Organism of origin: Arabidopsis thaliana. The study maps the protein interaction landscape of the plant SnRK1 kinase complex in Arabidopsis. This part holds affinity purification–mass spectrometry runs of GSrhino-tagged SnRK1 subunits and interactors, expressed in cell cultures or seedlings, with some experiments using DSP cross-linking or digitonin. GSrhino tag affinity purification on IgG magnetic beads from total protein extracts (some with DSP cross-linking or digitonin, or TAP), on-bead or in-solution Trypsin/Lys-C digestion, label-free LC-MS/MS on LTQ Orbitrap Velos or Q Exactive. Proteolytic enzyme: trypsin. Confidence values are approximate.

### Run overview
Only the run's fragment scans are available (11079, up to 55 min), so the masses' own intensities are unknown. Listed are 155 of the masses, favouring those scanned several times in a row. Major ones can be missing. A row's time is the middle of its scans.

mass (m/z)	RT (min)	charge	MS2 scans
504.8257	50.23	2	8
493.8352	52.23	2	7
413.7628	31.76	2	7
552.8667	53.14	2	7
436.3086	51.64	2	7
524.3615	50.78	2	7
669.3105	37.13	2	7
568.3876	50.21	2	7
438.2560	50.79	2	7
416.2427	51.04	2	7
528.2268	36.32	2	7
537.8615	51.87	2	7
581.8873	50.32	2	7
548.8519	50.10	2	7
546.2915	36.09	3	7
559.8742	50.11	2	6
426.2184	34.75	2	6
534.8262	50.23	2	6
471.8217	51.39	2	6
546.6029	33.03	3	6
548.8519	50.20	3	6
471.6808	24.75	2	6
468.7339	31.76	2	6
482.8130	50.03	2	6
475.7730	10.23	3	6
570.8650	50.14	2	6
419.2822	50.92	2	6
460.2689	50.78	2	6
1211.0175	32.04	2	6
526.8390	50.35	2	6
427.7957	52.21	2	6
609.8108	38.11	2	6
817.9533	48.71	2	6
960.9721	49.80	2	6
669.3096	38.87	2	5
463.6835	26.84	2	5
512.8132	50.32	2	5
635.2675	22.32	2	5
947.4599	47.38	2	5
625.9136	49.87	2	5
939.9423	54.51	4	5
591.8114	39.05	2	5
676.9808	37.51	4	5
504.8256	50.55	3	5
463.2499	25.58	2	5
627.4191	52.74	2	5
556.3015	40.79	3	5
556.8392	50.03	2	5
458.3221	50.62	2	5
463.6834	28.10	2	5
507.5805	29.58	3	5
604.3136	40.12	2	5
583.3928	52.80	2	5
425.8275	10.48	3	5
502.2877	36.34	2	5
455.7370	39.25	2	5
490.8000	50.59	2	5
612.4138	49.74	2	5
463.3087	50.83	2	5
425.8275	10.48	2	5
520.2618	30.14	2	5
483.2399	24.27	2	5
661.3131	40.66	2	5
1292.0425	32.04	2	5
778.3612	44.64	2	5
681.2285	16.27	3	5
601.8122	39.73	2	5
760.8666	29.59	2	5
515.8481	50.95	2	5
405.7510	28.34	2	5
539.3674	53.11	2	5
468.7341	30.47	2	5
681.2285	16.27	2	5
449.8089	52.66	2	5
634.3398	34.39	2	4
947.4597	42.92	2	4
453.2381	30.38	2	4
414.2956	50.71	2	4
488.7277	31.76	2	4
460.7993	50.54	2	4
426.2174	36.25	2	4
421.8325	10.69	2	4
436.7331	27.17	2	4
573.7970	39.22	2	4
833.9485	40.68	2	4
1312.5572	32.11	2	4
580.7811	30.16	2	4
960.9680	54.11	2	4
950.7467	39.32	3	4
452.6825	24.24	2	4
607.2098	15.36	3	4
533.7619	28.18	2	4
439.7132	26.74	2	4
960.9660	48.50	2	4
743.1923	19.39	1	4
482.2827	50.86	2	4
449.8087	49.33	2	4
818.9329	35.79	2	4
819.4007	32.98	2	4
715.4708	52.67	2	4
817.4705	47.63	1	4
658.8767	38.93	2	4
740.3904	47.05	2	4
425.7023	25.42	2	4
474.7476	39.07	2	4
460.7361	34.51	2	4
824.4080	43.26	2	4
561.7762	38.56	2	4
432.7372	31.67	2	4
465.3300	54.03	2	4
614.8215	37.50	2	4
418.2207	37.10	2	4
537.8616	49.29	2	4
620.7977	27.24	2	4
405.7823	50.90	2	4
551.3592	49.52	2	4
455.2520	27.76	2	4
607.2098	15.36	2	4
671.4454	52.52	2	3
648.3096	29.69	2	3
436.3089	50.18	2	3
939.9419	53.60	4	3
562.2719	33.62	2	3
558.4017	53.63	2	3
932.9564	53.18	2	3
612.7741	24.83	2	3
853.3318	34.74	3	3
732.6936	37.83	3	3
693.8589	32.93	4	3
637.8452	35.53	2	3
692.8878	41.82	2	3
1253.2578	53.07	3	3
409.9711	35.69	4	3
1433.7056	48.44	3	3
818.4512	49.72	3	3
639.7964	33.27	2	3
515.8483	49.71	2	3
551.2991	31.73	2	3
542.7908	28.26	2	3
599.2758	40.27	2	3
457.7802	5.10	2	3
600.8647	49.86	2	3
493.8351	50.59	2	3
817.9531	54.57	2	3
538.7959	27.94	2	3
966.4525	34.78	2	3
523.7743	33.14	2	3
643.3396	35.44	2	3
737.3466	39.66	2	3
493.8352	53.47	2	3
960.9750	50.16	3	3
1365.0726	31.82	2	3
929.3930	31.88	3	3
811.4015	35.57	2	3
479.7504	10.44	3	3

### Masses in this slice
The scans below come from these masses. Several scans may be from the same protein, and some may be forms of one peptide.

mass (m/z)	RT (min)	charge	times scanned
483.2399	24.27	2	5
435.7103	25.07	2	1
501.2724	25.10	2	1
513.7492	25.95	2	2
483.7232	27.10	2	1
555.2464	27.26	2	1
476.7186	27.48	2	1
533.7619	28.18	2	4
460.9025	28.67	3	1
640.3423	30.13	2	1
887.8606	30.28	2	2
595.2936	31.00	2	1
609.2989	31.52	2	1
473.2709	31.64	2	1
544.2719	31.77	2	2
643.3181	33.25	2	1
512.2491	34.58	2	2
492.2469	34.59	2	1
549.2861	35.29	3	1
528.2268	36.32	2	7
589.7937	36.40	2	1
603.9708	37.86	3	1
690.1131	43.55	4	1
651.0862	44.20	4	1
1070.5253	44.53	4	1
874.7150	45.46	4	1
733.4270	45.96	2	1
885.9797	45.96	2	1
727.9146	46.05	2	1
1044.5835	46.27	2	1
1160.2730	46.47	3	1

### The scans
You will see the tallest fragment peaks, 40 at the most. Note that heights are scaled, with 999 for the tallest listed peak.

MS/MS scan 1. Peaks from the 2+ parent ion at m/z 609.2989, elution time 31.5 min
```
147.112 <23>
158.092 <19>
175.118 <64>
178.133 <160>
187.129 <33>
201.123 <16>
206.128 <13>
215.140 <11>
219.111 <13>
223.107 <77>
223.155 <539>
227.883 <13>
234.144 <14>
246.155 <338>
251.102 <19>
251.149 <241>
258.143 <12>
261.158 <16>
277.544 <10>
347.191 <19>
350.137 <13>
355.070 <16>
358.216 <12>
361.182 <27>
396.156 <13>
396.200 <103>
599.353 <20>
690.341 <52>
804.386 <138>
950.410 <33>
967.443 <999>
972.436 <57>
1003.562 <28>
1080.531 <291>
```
Best match: HIYNTVEDAR (high, 99%)
Source protein: Uncharacterized protein AT4g30990 (F6I18.100, O65551)
Peak assignments:
  158.092 y1-NH3
  175.118 y1
  201.123 internal TV
  223.155 a2
  246.155 y2
  251.149 b2
  361.182 y3
  396.200 b3-H2O
  690.341 y6
  804.386 y7
  950.410 y8-NH3
  967.443 y8
  972.436 b8
  1080.531 y9

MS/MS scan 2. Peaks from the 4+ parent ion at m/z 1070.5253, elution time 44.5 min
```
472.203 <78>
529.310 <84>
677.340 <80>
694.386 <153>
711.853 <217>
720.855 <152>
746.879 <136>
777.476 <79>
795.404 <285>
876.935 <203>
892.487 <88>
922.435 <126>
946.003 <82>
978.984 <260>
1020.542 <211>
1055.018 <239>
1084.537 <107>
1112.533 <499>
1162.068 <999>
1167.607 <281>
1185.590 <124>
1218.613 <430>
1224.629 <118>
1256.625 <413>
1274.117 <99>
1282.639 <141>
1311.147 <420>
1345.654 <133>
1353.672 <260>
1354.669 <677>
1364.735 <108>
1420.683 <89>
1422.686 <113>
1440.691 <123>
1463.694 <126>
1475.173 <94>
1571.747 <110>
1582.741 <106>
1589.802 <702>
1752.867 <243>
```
Best match: VSLLQHVDQFGESMSGQIVDEQVYPHVATGFADTSAFLR (high, 99%)
Source protein: Kinase family with ARM repeat domain-containing protein (CTEXP, F4II29)
Peak assignments:
  472.203 internal VDEQ
  677.340 b12^2
  694.386 y6
  711.853 b13-H2O^2
  720.855 b13^2
  746.879 y14^2
  795.404 y15^2
  876.935 y16^2
  892.487 b8
  922.435 b17^2
  978.984 b18^2
  1020.542 b9
  1055.018 y19^2
  1084.537 y10
  1112.533 y20^2
  1162.068 y21^2
  1167.607 b10
  1185.590 y11
  1218.613 y22^2
  1224.629 b11
  1256.625 y12
  1274.117 y23-NH3^2
  1282.639 y23^2
  1311.147 y24^2
  1345.654 b24^2
  1353.672 b12
  1354.669 y25^2
  1422.686 b13-H2O
  1440.691 b13
  1463.694 y27^2
  1571.747 b14
  1589.802 y15
  1752.867 y16

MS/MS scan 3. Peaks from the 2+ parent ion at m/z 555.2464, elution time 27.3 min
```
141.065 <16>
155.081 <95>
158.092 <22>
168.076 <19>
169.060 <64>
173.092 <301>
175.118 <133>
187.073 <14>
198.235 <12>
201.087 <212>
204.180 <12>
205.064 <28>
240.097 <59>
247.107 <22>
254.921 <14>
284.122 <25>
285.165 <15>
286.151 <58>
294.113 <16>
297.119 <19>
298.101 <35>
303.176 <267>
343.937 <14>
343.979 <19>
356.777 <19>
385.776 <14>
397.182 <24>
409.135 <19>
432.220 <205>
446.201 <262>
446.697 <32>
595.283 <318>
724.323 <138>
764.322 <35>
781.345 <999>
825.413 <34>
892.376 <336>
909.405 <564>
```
Best match: AEQGEYEQR (high, 99%)
Source protein: Chaperone protein dnaJ GFA2, mitochondrial (GFA2, Q8GWW8)
Peak assignments:
  158.092 y1-NH3
  169.060 internal GE-H2O
  173.092 a2
  175.118 y1
  187.073 internal GE
  201.087 b2
  285.165 y2-H2O
  286.151 y2-NH3
  303.176 y2
  432.220 y3
  446.201 y7-H2O^2
  446.697 y7-NH3^2
  595.283 y4
  724.323 y5
  764.322 y6-NH3
  781.345 y6
  892.376 y7-NH3
  909.405 y7

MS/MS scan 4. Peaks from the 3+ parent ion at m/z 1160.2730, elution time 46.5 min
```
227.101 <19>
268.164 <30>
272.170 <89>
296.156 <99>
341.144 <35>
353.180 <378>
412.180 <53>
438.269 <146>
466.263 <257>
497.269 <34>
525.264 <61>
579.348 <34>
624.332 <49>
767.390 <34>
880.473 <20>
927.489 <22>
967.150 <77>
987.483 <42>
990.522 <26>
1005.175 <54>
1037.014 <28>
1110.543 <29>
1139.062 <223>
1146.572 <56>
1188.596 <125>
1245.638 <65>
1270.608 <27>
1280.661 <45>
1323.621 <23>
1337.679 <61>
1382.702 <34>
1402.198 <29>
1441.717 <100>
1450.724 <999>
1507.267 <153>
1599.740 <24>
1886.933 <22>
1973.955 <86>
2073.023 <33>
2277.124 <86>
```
Best match: (-17.03)-QAIGLLPENALVGFVSFGTQAHVHELGFSDLTK (high, 99%)
Source protein: Protein transport protein SEC23 B (SEC23B, Q8H0S3)
Peak assignments:
  227.101 internal PE
  268.164 a3
  296.156 b3
  341.144 internal PEN
  353.180 b4
  412.180 internal PENA
  438.269 a5
  466.263 b5
  525.264 internal PENAL
  579.348 b6
  624.332 internal PENALV
  767.390 y7
  880.473 y8
  987.483 y18^2
  990.522 b10
  1037.014 y19^2
  1110.543 y20^2
  1139.062 y21^2
  1146.572 y10
  1188.596 y22^2
  1245.638 y11
  1280.661 y24^2
  1337.679 y25^2
  1382.702 y12
  1402.198 y26^2
  1441.717 y27-H2O^2
  1450.724 y27^2
  1507.267 y28^2
  1886.933 y17
  1973.955 y18
  2073.023 y19
  2277.124 y21

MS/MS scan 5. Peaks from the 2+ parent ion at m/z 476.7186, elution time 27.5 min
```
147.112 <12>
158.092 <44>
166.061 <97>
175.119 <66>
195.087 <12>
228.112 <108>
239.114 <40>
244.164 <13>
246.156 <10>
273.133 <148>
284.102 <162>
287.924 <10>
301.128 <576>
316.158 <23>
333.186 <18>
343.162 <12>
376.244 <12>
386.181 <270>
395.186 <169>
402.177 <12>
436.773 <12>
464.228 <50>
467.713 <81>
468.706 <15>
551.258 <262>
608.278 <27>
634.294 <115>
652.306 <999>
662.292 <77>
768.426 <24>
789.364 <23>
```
Best match: YHTSMSAR (high, 99%)
Source protein: SUPPRESSOR-OF-WHITE-APRICOT/SURP RNA-binding domain containing protein 1 (SWAP1, O49570)
Peak assignments:
  158.092 y1-NH3
  175.119 y1
  239.114 internal HT
  246.156 y2
  273.133 a2
  301.128 b2
  316.158 y3-NH3
  333.186 y3
  386.181 y7-H2O^2
  395.186 y7^2
  402.177 b3
  464.228 y4
  467.713 precursor-H2O^2
  551.258 y5
  634.294 y6-H2O
  652.306 y6
  789.364 y7

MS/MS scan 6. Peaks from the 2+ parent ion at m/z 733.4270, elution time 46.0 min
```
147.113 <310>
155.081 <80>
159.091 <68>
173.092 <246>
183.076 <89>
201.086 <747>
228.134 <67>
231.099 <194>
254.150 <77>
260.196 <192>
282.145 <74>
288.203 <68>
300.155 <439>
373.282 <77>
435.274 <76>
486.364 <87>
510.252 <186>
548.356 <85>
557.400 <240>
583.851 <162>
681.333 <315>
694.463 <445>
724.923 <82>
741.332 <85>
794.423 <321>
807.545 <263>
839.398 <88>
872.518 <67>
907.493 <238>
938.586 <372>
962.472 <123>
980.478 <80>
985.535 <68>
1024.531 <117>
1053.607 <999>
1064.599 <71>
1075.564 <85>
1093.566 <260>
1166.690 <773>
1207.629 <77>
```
Best match: EAVLDMLHALILK (high, 99%)
Source protein: Uncharacterized protein AT4g30990 (F6I18.100, O65551)
Peak assignments:
  147.113 y1
  173.092 a2
  183.076 b2-H2O
  201.086 b2
  260.196 y2
  282.145 b3-H2O
  300.155 b3
  373.282 y3
  435.274 internal LHAL
  486.364 y4
  510.252 b5-H2O
  557.400 y5
  583.851 y10^2
  694.463 y6
  807.545 y7
  938.586 y8
  962.472 b9-H2O
  980.478 b9
  1053.607 y9
  1075.564 b10-H2O
  1093.566 b10
  1166.690 y10

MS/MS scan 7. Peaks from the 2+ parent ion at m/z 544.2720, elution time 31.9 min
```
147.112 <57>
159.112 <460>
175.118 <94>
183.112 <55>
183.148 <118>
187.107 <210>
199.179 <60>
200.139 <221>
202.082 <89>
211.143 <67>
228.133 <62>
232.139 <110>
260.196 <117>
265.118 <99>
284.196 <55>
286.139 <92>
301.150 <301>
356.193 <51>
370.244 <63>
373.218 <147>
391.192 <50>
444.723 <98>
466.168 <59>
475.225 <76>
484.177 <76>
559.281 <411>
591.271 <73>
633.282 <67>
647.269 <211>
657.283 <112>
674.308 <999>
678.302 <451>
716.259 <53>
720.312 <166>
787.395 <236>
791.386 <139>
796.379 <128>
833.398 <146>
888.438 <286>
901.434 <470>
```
Best match: SVNIN(+0.98)GEPTR (high, 99%)
Source protein: DNA-damage-repair/toleration protein 111 (DRT111, P42698)
Peak assignments:
  159.112 a2
  175.118 y1
  187.107 b2
  200.139 internal NI-CO
  228.133 internal NI
  286.139 internal IN(+0.98)G
  301.150 b3
  356.193 y3-NH3
  373.218 y3
  559.281 y5
  657.283 y6-NH3
  674.308 y6
  787.395 y7
  901.434 y8

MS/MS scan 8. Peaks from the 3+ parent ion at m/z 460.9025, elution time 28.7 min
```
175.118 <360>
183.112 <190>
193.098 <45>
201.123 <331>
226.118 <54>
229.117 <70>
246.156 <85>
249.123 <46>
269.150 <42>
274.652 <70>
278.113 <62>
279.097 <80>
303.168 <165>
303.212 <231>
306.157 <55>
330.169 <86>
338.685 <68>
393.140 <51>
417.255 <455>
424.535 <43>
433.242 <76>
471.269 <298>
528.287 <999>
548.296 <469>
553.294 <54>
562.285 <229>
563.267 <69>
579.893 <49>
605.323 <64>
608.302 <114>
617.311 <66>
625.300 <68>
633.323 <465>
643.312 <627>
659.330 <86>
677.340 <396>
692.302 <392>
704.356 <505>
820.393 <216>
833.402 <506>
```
Best match: no peptide assigned

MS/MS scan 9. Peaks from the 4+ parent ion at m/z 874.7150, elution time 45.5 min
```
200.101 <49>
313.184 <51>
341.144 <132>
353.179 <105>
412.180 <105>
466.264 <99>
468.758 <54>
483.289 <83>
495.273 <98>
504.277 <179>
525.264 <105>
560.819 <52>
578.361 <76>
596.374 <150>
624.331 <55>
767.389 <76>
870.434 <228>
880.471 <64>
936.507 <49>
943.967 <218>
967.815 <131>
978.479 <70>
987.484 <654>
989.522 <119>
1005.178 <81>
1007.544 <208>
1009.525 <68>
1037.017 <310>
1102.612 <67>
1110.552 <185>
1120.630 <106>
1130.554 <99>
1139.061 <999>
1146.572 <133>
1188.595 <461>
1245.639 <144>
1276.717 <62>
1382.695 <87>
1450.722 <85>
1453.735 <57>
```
Against scan 4, this peptide measures about 17.03 Da heavier. Recurring here: scan 4's y11, y12, y18^2, y19^2, y20^2, y21^2, y22^2 and y27^2. Moved by the same mass: that scan's b3 to 313.184, b5 to 483.289, b6 to 596.374, b10 to 1007.544.
Best match: QAIGLLPENALVGFVSFGTQAHVHELGFSDLTK (high, 99%)
Source protein: Protein transport protein SEC23 B (SEC23B, Q8H0S3)
Peak assignments:
  200.101 b2
  313.184 b3
  341.144 internal PEN
  353.179 b4-NH3
  412.180 internal PENA
  466.264 b5-NH3
  483.289 b5
  525.264 internal PENAL
  578.361 b6-H2O
  596.374 b6
  624.331 internal PENALV
  767.389 y7
  870.434 y16^2
  880.471 y8
  936.507 b9
  943.967 y17^2
  978.479 y18-H2O^2
  987.484 y18^2
  1005.178 y28^3
  1007.544 b10
  1037.017 y19^2
  1102.612 b11-H2O
  1110.552 y20^2
  1120.630 b11
  1130.554 y21-NH3^2
  1139.061 y21^2
  1146.572 y10
  1188.595 y22^2
  1245.639 y11
  1276.717 b13
  1382.695 y12
  1450.722 y27^2
  1453.735 y13

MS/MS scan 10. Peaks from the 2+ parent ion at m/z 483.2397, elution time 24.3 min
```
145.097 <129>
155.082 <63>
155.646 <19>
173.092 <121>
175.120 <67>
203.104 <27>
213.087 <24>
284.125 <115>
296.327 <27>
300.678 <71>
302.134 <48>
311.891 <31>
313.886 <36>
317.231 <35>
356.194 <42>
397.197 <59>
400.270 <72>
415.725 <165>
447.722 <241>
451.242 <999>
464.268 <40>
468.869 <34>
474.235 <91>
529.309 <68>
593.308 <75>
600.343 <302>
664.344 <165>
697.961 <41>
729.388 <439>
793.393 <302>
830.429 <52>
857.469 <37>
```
Best match: ATEAEM(+15.99)K(+14.02)R (fairly high, 90%)
Source protein: DNA-damage-repair/toleration protein 111 (DRT111, P42698)
Peak assignments:
  145.097 a2
  155.082 b2-H2O
  173.092 b2
  175.120 y1
  284.125 b3-H2O
  302.134 b3
  317.231 y2
  397.197 y6^2
  400.270 y3-CH4SO
  415.725 y7-CH4SO^2
  447.722 y7^2
  451.242 precursor-CH4SO^2
  464.268 y3
  474.235 precursor-H2O^2
  529.309 y4-CH4SO
  593.308 y4
  600.343 y5-CH4SO
  664.344 y5
  729.388 y6-CH4SO
  793.393 y6

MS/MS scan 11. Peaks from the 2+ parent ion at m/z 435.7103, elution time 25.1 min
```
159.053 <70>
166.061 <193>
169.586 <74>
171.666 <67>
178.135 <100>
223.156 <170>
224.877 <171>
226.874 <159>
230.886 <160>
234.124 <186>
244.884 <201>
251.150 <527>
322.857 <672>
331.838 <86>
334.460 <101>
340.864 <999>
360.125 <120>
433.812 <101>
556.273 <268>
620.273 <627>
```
Best match: LHPDM(+15.99)NK (low, 60%); else other (low, 40%)
Source protein: Chaperone protein dnaJ GFA2, mitochondrial (GFA2, Q8GWW8), if the peptide is right
Peak assignments:
  223.156 a2
  251.150 b2
  360.125 internal PDM(+15.99)
  556.273 y5-CH4SO
  620.273 y5

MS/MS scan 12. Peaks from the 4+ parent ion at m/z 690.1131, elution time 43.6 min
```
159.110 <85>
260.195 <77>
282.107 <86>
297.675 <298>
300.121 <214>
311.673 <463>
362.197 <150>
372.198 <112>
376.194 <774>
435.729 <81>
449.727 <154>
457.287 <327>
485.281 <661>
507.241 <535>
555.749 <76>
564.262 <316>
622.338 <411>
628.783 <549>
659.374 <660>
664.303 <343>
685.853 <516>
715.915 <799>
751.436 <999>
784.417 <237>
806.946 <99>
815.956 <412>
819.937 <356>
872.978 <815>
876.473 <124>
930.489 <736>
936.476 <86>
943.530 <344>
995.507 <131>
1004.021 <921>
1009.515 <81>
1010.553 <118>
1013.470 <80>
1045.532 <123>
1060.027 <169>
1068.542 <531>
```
Best match: RTNLHEFDNEALAFRPILGSMLGR (fairly high, 90%)
Source protein: SUPPRESSOR-OF-WHITE-APRICOT/SURP RNA-binding domain containing protein 1 (SWAP1, O49570)
Peak assignments:
  311.673 b5^2
  372.198 b3
  376.194 b6^2
  449.727 b7^2
  457.287 a4
  485.281 b4
  507.241 b8^2
  555.749 b9-NH3^2
  564.262 b9^2
  622.338 b5
  628.783 b10^2
  659.374 y12^2
  664.303 b11^2
  685.853 precursor-NH3^4
  715.915 y13^2
  751.436 y14^2
  806.946 y15-H2O^2
  815.956 y15^2
  872.978 y16^2
  930.489 y17^2
  943.530 y9
  995.507 y18-NH3^2
  1004.021 y18^2
  1013.470 b8
  1060.027 y19-NH3^2
  1068.542 y19^2

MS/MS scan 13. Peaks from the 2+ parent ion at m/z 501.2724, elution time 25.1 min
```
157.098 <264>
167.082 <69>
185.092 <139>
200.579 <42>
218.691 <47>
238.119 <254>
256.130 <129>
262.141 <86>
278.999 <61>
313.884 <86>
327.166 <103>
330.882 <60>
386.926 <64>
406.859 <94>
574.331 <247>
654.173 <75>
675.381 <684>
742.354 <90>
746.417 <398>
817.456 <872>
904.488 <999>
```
Best match: PSAATSSRPK (high, 99%)
Source protein: Kinase family with ARM repeat domain-containing protein (CTEXP, F4II29)
Peak assignments:
  157.098 a2
  167.082 b2-H2O
  185.092 b2
  238.119 b3-H2O
  256.130 b3
  327.166 b4
  574.331 y5
  675.381 y6
  746.417 y7
  817.456 y8
  904.488 y9

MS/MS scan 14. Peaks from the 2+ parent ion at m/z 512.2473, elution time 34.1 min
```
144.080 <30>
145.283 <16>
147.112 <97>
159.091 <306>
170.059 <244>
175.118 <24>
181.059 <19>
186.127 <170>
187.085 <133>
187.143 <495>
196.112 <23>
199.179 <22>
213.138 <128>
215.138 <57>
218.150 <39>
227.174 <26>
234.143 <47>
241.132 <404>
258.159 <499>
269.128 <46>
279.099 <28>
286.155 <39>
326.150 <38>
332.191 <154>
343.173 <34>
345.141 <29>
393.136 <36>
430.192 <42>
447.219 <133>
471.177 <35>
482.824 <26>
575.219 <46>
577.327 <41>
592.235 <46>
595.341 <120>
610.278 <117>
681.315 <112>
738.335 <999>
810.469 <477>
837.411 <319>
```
Best match: WVGAYDNAK (high, 99%)
Source protein: hypothetical protein (AT9943_LOCUS12798, A0A7G2EVC9)
Peak assignments:
  147.112 y1
  159.091 imm. W
  218.150 y2
  258.159 a2
  279.099 internal YD
  286.155 b2
  332.191 y3
  343.173 b3
  393.136 internal YDN
  430.192 y4-NH3
  447.219 y4
  610.278 y5
  681.315 y6
  738.335 y7
  837.411 y8

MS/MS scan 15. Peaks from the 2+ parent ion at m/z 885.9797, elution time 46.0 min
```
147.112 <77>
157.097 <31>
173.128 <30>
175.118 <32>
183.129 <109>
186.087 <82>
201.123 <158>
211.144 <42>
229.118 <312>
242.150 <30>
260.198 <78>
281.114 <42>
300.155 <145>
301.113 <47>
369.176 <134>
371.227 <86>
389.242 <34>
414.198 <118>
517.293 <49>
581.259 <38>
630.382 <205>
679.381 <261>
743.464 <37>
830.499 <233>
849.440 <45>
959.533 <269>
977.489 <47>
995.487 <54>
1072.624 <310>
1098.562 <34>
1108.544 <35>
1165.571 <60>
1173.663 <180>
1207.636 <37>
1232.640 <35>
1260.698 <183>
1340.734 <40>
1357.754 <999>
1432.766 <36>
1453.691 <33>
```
Best match: LDANPSTLESILQELK (high, 99%)
Source protein: Thioredoxin-like protein Clot (C24_LOCUS24302, A0A5S9YAC7)
Peak assignments:
  147.112 y1
  186.087 internal AN
  201.123 a2
  229.118 b2
  242.150 internal LQ
  260.198 y2
  300.155 b3
  301.113 internal DAN
  371.227 y3-H2O
  389.242 y3
  414.198 b4
  517.293 y4
  581.259 b6-NH3
  630.382 y5
  679.381 y12^2
  743.464 y6
  830.499 y7
  959.533 y8
  1072.624 y9
  1173.663 y10
  1260.698 y11
  1340.734 y12-NH3
  1357.754 y12

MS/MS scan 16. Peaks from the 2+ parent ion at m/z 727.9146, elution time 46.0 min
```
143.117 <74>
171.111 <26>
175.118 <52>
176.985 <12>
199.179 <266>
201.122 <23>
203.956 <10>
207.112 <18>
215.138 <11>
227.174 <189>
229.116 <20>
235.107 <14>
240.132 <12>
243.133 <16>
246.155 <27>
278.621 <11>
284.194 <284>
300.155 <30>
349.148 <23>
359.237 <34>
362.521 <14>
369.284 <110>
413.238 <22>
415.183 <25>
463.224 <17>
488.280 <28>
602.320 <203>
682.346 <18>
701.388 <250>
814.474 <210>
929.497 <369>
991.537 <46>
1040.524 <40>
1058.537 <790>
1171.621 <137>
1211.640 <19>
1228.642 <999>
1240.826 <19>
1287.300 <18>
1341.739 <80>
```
Best match: ILGIEDLVNEIAR (high, 99%)
Source protein: Large ribosomal subunit protein uL30z (RPL7A, Q9SAI5)
Peak assignments:
  143.117 internal LG-CO
  171.111 internal LG
  175.118 y1
  199.179 a2
  201.122 internal DL-CO
  215.138 internal IE-CO
  227.174 b2
  229.116 internal DL
  243.133 internal IE
  246.155 y2
  284.194 b3
  300.155 internal GIE
  359.237 y3
  413.238 internal LGIE
  488.280 y4
  602.320 y5
  701.388 y6
  814.474 y7
  929.497 y8
  1040.524 y9-H2O
  1058.537 y9
  1171.621 y10
  1228.642 y11
  1341.739 y12

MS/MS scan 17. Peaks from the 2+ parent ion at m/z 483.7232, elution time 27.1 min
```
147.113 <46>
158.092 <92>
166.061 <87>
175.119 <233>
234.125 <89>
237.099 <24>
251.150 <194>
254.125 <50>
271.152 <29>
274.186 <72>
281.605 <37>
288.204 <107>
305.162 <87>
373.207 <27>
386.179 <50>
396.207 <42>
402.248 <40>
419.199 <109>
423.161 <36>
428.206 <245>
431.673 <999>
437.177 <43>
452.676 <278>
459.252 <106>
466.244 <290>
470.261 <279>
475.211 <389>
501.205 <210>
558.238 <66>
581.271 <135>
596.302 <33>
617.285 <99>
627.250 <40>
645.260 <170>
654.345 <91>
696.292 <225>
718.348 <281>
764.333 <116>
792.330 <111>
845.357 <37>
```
Best match: NRDDGSFR (high, 99%)
Source protein: Nucleolin 1 (NUCL1, Q9FVQ1)
Peak assignments:
  158.092 y1-NH3
  175.119 y1
  254.125 b2-NH3
  271.152 b2
  305.162 y2-NH3
  386.179 b3
  466.244 y4
  475.211 precursor-NH3^2
  501.205 b4
  581.271 y5
  627.250 b6-H2O
  645.260 b6
  696.292 y6
  764.333 a7
  792.330 b7

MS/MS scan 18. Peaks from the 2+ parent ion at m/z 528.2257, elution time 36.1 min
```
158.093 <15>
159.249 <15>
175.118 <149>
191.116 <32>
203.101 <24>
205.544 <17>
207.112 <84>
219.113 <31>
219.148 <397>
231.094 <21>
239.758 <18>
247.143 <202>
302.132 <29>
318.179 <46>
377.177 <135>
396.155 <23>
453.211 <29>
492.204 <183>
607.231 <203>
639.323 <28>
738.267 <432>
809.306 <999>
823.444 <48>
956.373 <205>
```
Best match: VFAMDDSDR (high, 99%)
Source protein: SUPPRESSOR-OF-WHITE-APRICOT/SURP RNA-binding domain containing protein 1 (SWAP1, O49570)
Peak assignments:
  158.093 y1-NH3
  175.118 y1
  191.116 internal FA-CO
  219.113 internal FA
  219.148 a2
  247.143 b2
  318.179 b3
  377.177 y3
  396.155 y7-H2O^2
  492.204 y4
  607.231 y5
  738.267 y6
  809.306 y7
  956.373 y8

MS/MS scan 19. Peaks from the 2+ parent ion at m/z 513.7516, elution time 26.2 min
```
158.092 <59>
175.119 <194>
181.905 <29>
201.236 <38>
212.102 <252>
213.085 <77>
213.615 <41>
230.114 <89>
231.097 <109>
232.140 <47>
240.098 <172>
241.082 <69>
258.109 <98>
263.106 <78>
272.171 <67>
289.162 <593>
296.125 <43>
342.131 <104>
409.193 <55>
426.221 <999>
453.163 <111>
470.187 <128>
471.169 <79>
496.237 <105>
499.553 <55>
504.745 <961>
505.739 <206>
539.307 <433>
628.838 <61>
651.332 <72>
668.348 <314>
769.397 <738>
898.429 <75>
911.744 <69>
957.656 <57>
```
Best match: QETEIHGGR (high, 99%)
Source protein: Bms1-type G domain-containing protein (AXX17_At1g06360, A0A178WK84)
Peak assignments:
  158.092 y1-NH3
  175.119 y1
  213.085 internal ET-H2O
  213.615 y4^2
  230.114 a2
  231.097 internal ET
  232.140 y2
  240.098 b2-H2O
  241.082 b2-NH3
  258.109 b2
  289.162 y3
  342.131 b3-NH3
  409.193 y4-NH3
  426.221 y4
  470.187 b4-H2O
  471.169 b4-NH3
  504.745 precursor-H2O^2
  539.307 y5
  668.348 y6
  769.397 y7

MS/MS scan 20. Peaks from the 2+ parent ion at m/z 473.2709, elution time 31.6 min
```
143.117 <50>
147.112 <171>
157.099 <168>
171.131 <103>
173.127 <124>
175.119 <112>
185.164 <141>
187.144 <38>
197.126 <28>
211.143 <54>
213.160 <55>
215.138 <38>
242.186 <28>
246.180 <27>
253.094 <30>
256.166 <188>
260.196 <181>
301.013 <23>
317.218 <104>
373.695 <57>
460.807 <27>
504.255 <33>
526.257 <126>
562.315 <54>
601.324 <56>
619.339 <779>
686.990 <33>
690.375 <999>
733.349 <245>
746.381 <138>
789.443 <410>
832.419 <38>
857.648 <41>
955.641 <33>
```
Best match: GVVAGSGTGLK (high, 99%)
Source protein: Kinase family with ARM repeat domain-containing protein (CTEXP, F4II29)
Peak assignments:
  147.112 y1
  157.099 b2
  242.186 y2-H2O
  256.166 b3
  260.196 y2
  317.218 y3
  562.315 y6
  601.324 y7-H2O
  619.339 y7
  690.375 y8
  789.443 y9

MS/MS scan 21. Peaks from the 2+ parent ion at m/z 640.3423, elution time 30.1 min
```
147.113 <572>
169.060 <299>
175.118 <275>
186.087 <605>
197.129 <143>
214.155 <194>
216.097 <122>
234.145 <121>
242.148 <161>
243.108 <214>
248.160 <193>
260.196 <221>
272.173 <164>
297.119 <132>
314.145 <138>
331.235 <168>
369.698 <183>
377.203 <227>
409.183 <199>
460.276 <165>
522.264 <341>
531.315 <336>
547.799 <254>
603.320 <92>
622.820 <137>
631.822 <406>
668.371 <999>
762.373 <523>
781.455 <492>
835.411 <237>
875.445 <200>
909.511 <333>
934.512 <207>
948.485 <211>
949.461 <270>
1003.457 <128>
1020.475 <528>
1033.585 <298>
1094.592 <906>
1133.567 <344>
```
Best match: GQGQQIHAEAIK (high, 99%)
Source protein: Pentatricopeptide repeat-containing protein At2g41080 (PCMP-H29, Q8S9M4)
Peak assignments:
  147.113 y1
  169.060 b2-NH3
  186.087 b2
  214.155 internal QI-CO
  242.148 internal QI
  243.108 b3
  260.196 y2
  314.145 internal QGQ
  331.235 y3
  409.183 internal HAEA
  460.276 y4
  531.315 y5
  547.799 y10^2
  603.320 y11-NH3^2
  631.822 precursor-NH3^2
  668.371 y6
  781.455 y7
  909.511 y8
  1003.457 b10-NH3
  1020.475 b10
  1094.592 y10
  1133.567 b11

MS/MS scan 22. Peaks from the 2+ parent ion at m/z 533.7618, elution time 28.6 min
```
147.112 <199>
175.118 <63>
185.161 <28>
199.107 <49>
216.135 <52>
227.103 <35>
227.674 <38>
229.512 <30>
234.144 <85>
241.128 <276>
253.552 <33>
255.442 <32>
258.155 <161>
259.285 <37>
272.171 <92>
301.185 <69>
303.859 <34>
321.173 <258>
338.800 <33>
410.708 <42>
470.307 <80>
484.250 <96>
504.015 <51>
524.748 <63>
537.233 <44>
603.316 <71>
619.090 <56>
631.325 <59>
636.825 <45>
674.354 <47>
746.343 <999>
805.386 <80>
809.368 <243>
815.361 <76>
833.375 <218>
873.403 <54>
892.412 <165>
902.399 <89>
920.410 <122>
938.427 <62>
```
Best match: TRPEFDSSK (high, 99%)
Source protein: E3 ubiquitin-protein ligase KEG (KEG, Q9FY48)
Peak assignments:
  147.112 y1
  199.107 internal PE-CO
  216.135 y2-H2O
  227.103 internal PE
  234.144 y2
  241.128 b2-NH3
  258.155 b2
  321.173 y3
  484.250 b4
  524.748 precursor-H2O^2
  631.325 b5
  746.343 b6
  805.386 a7
  809.368 y7
  815.361 b7-H2O
  833.375 b7
  892.412 a8
  902.399 b8-H2O
  920.410 b8

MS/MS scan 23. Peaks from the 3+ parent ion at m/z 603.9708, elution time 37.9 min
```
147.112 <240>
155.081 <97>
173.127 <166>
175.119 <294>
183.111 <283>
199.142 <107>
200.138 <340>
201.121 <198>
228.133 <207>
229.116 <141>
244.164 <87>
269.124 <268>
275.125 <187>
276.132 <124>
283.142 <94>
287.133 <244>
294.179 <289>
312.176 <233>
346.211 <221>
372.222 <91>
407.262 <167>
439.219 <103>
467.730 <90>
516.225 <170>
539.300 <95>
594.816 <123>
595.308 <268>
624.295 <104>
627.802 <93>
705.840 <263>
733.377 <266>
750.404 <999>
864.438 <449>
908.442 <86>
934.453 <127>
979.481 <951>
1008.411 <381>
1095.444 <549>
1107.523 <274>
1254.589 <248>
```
Best match: ATNIGVFQDNPNNLHR (high, 99%)
Source protein: E3 ubiquitin-protein ligase KEG (KEG, Q9FY48)
Peak assignments:
  155.081 b2-H2O
  175.119 y1
  200.138 internal NI-CO
  228.133 internal NI
  269.124 b3-H2O
  276.132 internal FQ
  287.133 b3
  312.176 y2
  439.219 b5-H2O
  539.300 y4
  627.802 y10^2
  705.840 y12^2
  733.377 y6-NH3
  750.404 y6
  864.438 y7
  979.481 y8
  1107.523 y9
  1254.589 y10

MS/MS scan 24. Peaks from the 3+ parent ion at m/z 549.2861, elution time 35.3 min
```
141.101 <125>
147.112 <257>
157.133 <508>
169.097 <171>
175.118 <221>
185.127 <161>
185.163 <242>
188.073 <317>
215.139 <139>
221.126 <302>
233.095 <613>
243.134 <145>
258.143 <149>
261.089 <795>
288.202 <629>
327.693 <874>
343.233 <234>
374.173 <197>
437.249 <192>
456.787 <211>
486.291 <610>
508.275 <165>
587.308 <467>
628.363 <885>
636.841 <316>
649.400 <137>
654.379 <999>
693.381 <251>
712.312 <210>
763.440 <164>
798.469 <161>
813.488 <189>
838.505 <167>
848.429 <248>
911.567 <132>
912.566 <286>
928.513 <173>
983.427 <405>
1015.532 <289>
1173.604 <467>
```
Best match: MELVGTSDGKPTSPVK (high, 99%)
Source protein: Peptidyl-prolyl cis-trans isomerase CYP63 (CYP63, Q9LY75)
Peak assignments:
  147.112 y1
  215.139 internal EL-CO
  233.095 a2
  243.134 internal EL
  258.143 internal VGT
  261.089 b2
  343.233 y3
  374.173 b3
  508.275 y10^2
  587.308 y12^2
  628.363 y6
  636.841 y13^2
  693.381 y14^2
  813.488 y8
  928.513 y9
  1015.532 y10
  1173.604 y12

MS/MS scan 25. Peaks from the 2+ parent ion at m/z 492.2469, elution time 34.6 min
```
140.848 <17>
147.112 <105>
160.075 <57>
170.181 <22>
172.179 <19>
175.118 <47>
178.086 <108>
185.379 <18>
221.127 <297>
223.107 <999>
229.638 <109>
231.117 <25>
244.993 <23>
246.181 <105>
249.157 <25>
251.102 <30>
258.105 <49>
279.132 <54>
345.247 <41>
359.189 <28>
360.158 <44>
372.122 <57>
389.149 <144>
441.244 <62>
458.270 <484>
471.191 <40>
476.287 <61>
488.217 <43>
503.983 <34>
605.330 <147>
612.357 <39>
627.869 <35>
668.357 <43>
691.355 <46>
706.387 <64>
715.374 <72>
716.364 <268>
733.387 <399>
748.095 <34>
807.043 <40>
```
Best match: SYQEMVVK (high, 98%)
Source protein: Protein SUPPRESSOR OF GENE SILENCING 3 (SGS3, Q9LDX1)
Peak assignments:
  147.112 y1
  223.107 a2
  231.117 internal MV
  246.181 y2
  251.102 b2
  258.105 internal QE
  345.247 y3
  360.158 internal EMV
  389.149 internal QEM
  476.287 y4
  488.217 internal QEMV
  605.330 y5
  715.374 y6-H2O
  716.364 y6-NH3
  733.387 y6

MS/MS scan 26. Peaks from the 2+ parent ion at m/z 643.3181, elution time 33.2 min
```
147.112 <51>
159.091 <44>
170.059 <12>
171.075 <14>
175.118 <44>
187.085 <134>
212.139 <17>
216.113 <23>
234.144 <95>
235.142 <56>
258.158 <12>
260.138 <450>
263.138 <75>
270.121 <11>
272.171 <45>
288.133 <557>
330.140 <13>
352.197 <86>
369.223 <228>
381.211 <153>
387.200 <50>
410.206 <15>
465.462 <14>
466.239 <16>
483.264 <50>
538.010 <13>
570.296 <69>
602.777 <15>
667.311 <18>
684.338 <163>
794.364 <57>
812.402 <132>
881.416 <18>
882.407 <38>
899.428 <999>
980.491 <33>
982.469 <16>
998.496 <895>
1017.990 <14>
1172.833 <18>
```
Best match: TWVSQNSNPPR (high, 99%)
Source protein: Protein SUPPRESSOR OF GENE SILENCING 3 (SGS3, Q9LDX1)
Peak assignments:
  159.091 imm. W
  175.118 y1
  260.138 a2
  270.121 b2-H2O
  272.171 y2
  288.133 b2
  330.140 internal SQN
  352.197 y3-NH3
  369.223 y3
  387.200 b3
  466.239 y4-NH3
  483.264 y4
  570.296 y5
  667.311 y6-NH3
  684.338 y6
  812.402 y7
  881.416 y8-H2O
  882.407 y8-NH3
  899.428 y8
  980.491 y9-H2O
  998.496 y9

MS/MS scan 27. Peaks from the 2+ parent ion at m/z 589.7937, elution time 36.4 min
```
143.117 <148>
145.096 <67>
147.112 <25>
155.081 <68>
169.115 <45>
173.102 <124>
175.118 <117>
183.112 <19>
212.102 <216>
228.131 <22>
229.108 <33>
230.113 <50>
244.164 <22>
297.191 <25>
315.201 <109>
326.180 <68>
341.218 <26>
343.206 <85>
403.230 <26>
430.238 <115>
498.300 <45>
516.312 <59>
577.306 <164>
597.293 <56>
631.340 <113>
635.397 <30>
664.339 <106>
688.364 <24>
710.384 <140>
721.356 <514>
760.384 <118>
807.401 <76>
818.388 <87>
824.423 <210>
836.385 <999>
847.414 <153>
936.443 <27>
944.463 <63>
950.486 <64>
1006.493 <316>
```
Best match: ATGIDGSFSPAR (high, 99%)
Source protein: Anaphase-promoting complex subunit 6 (APC6, B3DNN5)
Peak assignments:
  145.096 a2
  155.081 b2-H2O
  175.118 y1
  212.102 b3-H2O
  230.113 b3
  326.180 y3-NH3
  343.206 y3
  430.238 y4
  577.306 y5
  664.339 y6
  721.356 y7
  836.385 b9
  1006.493 y10

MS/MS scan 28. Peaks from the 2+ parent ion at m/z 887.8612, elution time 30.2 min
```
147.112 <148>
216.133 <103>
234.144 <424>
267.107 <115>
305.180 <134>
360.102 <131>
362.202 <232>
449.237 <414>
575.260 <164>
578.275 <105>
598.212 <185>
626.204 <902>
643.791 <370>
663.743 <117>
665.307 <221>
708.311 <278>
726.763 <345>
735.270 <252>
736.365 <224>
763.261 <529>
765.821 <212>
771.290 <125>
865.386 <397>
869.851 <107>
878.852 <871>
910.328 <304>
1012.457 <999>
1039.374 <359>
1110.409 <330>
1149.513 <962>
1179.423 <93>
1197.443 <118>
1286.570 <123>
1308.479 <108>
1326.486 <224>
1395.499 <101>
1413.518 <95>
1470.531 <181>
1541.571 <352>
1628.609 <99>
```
Best match: (+42.01)-SDDEHHFEASESGASK (high, 99%)
Source protein: Eukaryotic translation initiation factor 5A-2 (ELF5A-2, Q93VP3)
Peak assignments:
  147.112 y1
  216.133 y2-H2O
  234.144 y2
  267.107 internal EH
  305.180 y3
  360.102 b3
  362.202 y4
  449.237 y5
  575.260 y11^2
  578.275 y6
  598.212 a5
  626.204 b5
  643.791 y12^2
  663.743 b11^2
  665.307 y7
  708.311 y13^2
  726.763 b13-H2O^2
  735.270 a6
  763.261 b6
  765.821 y14^2
  771.290 b14^2
  865.386 y9
  878.852 precursor-H2O^2
  910.328 b7
  1012.457 y10
  1039.374 b8
  1110.409 b9
  1149.513 y11
  1179.423 b10-H2O
  1197.443 b10
  1286.570 y12
  1308.479 b11-H2O
  1326.486 b11
  1395.499 b12-H2O
  1413.518 b12
  1470.531 b13
  1541.571 b14
  1628.609 b15

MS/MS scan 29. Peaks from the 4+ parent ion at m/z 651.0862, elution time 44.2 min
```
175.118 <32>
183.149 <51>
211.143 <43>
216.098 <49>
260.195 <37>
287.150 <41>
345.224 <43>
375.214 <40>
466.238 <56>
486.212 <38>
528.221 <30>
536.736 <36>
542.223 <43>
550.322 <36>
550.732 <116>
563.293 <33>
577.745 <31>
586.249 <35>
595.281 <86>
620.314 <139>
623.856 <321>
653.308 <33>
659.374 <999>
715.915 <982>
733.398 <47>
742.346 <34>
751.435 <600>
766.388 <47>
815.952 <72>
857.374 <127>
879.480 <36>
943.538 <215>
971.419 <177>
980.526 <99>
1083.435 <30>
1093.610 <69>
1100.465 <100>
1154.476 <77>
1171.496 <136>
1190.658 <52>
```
Against scan 12, the neutral mass is about 156.11 Da lighter. Shared peaks include scan 12's y9, y12^2, y13^2, y14^2 and y15^2. Shifted by that mass, divided by the ion's charge: that scan's b5 to 466.238 (b4 here), b8 to 857.374 (b7 here), b9^2 to 486.212 (b8^2 here), b10^2 to 550.732 (b9^2 here), b11^2 to 586.249 (b10^2 here).
Best match: TNLHEFDNEALAFRPILGSMLGR (high, 99%)
Source protein: SUPPRESSOR-OF-WHITE-APRICOT/SURP RNA-binding domain containing protein 1 (SWAP1, O49570)
Peak assignments:
  175.118 y1
  183.149 internal PI-CO
  211.143 internal PI
  216.098 b2
  345.224 y3
  375.214 internal AFR
  466.238 b4
  486.212 b8^2
  542.223 b9-NH3^2
  550.322 y10^2
  550.732 b9^2
  563.293 y5
  577.745 b10-NH3^2
  586.249 b10^2
  595.281 b5
  620.314 y6
  623.856 y11^2
  659.374 y12^2
  715.915 y13^2
  733.398 y7
  742.346 b6
  751.435 y14^2
  815.952 y15^2
  857.374 b7
  943.538 y9
  971.419 b8
  1083.435 b9-NH3
  1100.465 b9
  1154.476 b10-NH3
  1171.496 b10

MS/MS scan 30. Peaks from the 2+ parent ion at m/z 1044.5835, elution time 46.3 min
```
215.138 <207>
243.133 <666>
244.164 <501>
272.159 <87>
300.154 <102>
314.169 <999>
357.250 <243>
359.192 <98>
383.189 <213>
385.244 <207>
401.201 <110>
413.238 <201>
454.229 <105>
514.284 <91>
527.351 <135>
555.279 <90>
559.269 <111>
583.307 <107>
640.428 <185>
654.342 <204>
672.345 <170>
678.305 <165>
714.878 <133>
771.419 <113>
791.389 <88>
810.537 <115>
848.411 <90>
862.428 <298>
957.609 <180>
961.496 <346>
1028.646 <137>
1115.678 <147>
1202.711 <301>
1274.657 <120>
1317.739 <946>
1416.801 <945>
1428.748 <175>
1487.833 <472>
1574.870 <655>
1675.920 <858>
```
Best match: IEAVTSAVDSSAFAVLAVIPK (high, 99%)
Source protein: WD repeat-containing protein 75 second beta-propeller domain-containing protein (AXX17_At2g14240, A0A178VYC6)
Peak assignments:
  215.138 a2
  243.133 b2
  244.164 y2
  272.159 internal AVT
  300.154 internal EAV
  314.169 b3
  357.250 y3
  359.192 internal AVTS
  385.244 a4
  401.201 internal EAVT
  413.238 b4
  514.284 b5
  527.351 y5
  583.307 b6-H2O
  654.342 b7-H2O
  672.345 b7
  771.419 b8
  810.537 y8
  957.609 y9
  1028.646 y10
  1115.678 y11
  1202.711 y12
  1317.739 y13
  1416.801 y14
  1487.833 y15
  1574.870 y16
  1675.920 y17

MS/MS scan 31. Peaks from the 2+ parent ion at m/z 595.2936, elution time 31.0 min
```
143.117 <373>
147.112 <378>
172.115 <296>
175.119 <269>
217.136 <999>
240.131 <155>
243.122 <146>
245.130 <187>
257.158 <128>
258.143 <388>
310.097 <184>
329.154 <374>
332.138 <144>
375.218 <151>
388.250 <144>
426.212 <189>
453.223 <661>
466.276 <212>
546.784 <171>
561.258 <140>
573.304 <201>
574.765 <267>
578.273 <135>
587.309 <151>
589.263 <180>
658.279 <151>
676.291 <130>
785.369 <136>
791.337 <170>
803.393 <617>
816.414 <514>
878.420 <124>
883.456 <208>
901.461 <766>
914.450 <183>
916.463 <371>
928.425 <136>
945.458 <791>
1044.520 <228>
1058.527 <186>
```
Best match: MLENQAQVEK (medium, 80%); else other (very low, 20%)
Source protein: Protein IQ-DOMAIN 14 (IQD14, Q8LPG9), if the peptide is right
Peak assignments:
  147.112 y1
  217.136 a2
  245.130 b2
  258.143 y2-H2O
  375.218 y3
  816.414 y7
  928.425 y8-NH3
  945.458 y8
  1058.527 y9

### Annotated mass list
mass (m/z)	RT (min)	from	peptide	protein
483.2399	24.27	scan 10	ATEAEM(+15.99)K(+14.02)R	DRT111
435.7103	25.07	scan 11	LHPDM(+15.99)NK (uncertain)	GFA2, if the peptide is right
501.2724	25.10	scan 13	PSAATSSRPK	CTEXP
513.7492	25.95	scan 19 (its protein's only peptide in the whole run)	QETEIHGGR	Bms1-type G domain-containing protein (A0A178WK84) (rests on one peptide)
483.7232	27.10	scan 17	NRDDGSFR	NUCL1
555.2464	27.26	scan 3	AEQGEYEQR	GFA2
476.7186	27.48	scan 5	YHTSMSAR	SWAP1
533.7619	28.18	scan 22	TRPEFDSSK	KEG
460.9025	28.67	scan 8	unassigned	-
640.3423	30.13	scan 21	GQGQQIHAEAIK	PCMP-H29
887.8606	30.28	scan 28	(+42.01)-SDDEHHFEASESGASK	ELF5A-2
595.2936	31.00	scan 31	MLENQAQVEK (uncertain)	IQD14, if the peptide is right
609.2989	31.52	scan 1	HIYNTVEDAR	F6I18.100
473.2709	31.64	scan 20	GVVAGSGTGLK	CTEXP
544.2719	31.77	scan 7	SVNIN(+0.98)GEPTR	DRT111
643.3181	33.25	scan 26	TWVSQNSNPPR	SGS3
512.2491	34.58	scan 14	WVGAYDNAK	hypothetical protein (A0A7G2EVC9)
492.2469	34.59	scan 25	SYQEMVVK	SGS3
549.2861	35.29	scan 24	MELVGTSDGKPTSPVK	CYP63
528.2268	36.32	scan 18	VFAMDDSDR	SWAP1
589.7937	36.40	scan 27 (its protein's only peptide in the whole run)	ATGIDGSFSPAR	APC6 (rests on one peptide)
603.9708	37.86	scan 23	ATNIGVFQDNPNNLHR	KEG
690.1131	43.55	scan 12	RTNLHEFDNEALAFRPILGSMLGR	SWAP1
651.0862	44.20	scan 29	TNLHEFDNEALAFRPILGSMLGR	SWAP1
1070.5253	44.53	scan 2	VSLLQHVDQFGESMSGQIVDEQVYPHVATGFADTSAFLR	CTEXP
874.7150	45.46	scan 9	QAIGLLPENALVGFVSFGTQAHVHELGFSDLTK	SEC23B
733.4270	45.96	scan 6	EAVLDMLHALILK	F6I18.100
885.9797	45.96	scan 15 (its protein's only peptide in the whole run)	LDANPSTLESILQELK	Thioredoxin-like protein Clot (A0A5S9YAC7) (rests on one peptide)
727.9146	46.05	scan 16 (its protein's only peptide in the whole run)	ILGIEDLVNEIAR	RPL7A (rests on one peptide)
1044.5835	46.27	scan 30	IEAVTSAVDSSAFAVLAVIPK	WD repeat-containing protein 75 second beta-propeller domain-containing protein (A0A178VYC6)
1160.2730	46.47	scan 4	(-17.03)-QAIGLLPENALVGFVSFGTQAHVHELGFSDLTK	SEC23B

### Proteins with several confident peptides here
- Scans 1 and 6: 2 peptides of Uncharacterized protein AT4g30990 (F6I18.100, O65551). These scans cover residues 2033-2045 and 2124-2133 of its 2895 residues.
- Scans 2, 13 and 20: 3 peptides of Kinase family with ARM repeat domain-containing protein (CTEXP, F4II29). These scans cover residues 7-17, 383-421 and 702-711 of its 798 residues.
- Scans 5, 12, 18 and 29: 4 peptides of SUPPRESSOR-OF-WHITE-APRICOT/SURP RNA-binding domain containing protein 1 (SWAP1, O49570). These scans cover residues 314-322, 341-364 and 639-646 of its 650 residues.
- Scans 7 and 10: 2 peptides of DNA-damage-repair/toleration protein 111 (DRT111, P42698). These scans cover residues 121-128 and 274-283 of its 387 residues.
- Scans 22 and 23: 2 peptides of E3 ubiquitin-protein ligase KEG (KEG, Q9FY48). These scans cover residues 302-310 and 459-474 of its 1625 residues.
- Scans 25 and 26: 2 peptides of Protein SUPPRESSOR OF GENE SILENCING 3 (SGS3, Q9LDX1). These scans cover residues 62-72 and 429-436 of its 625 residues.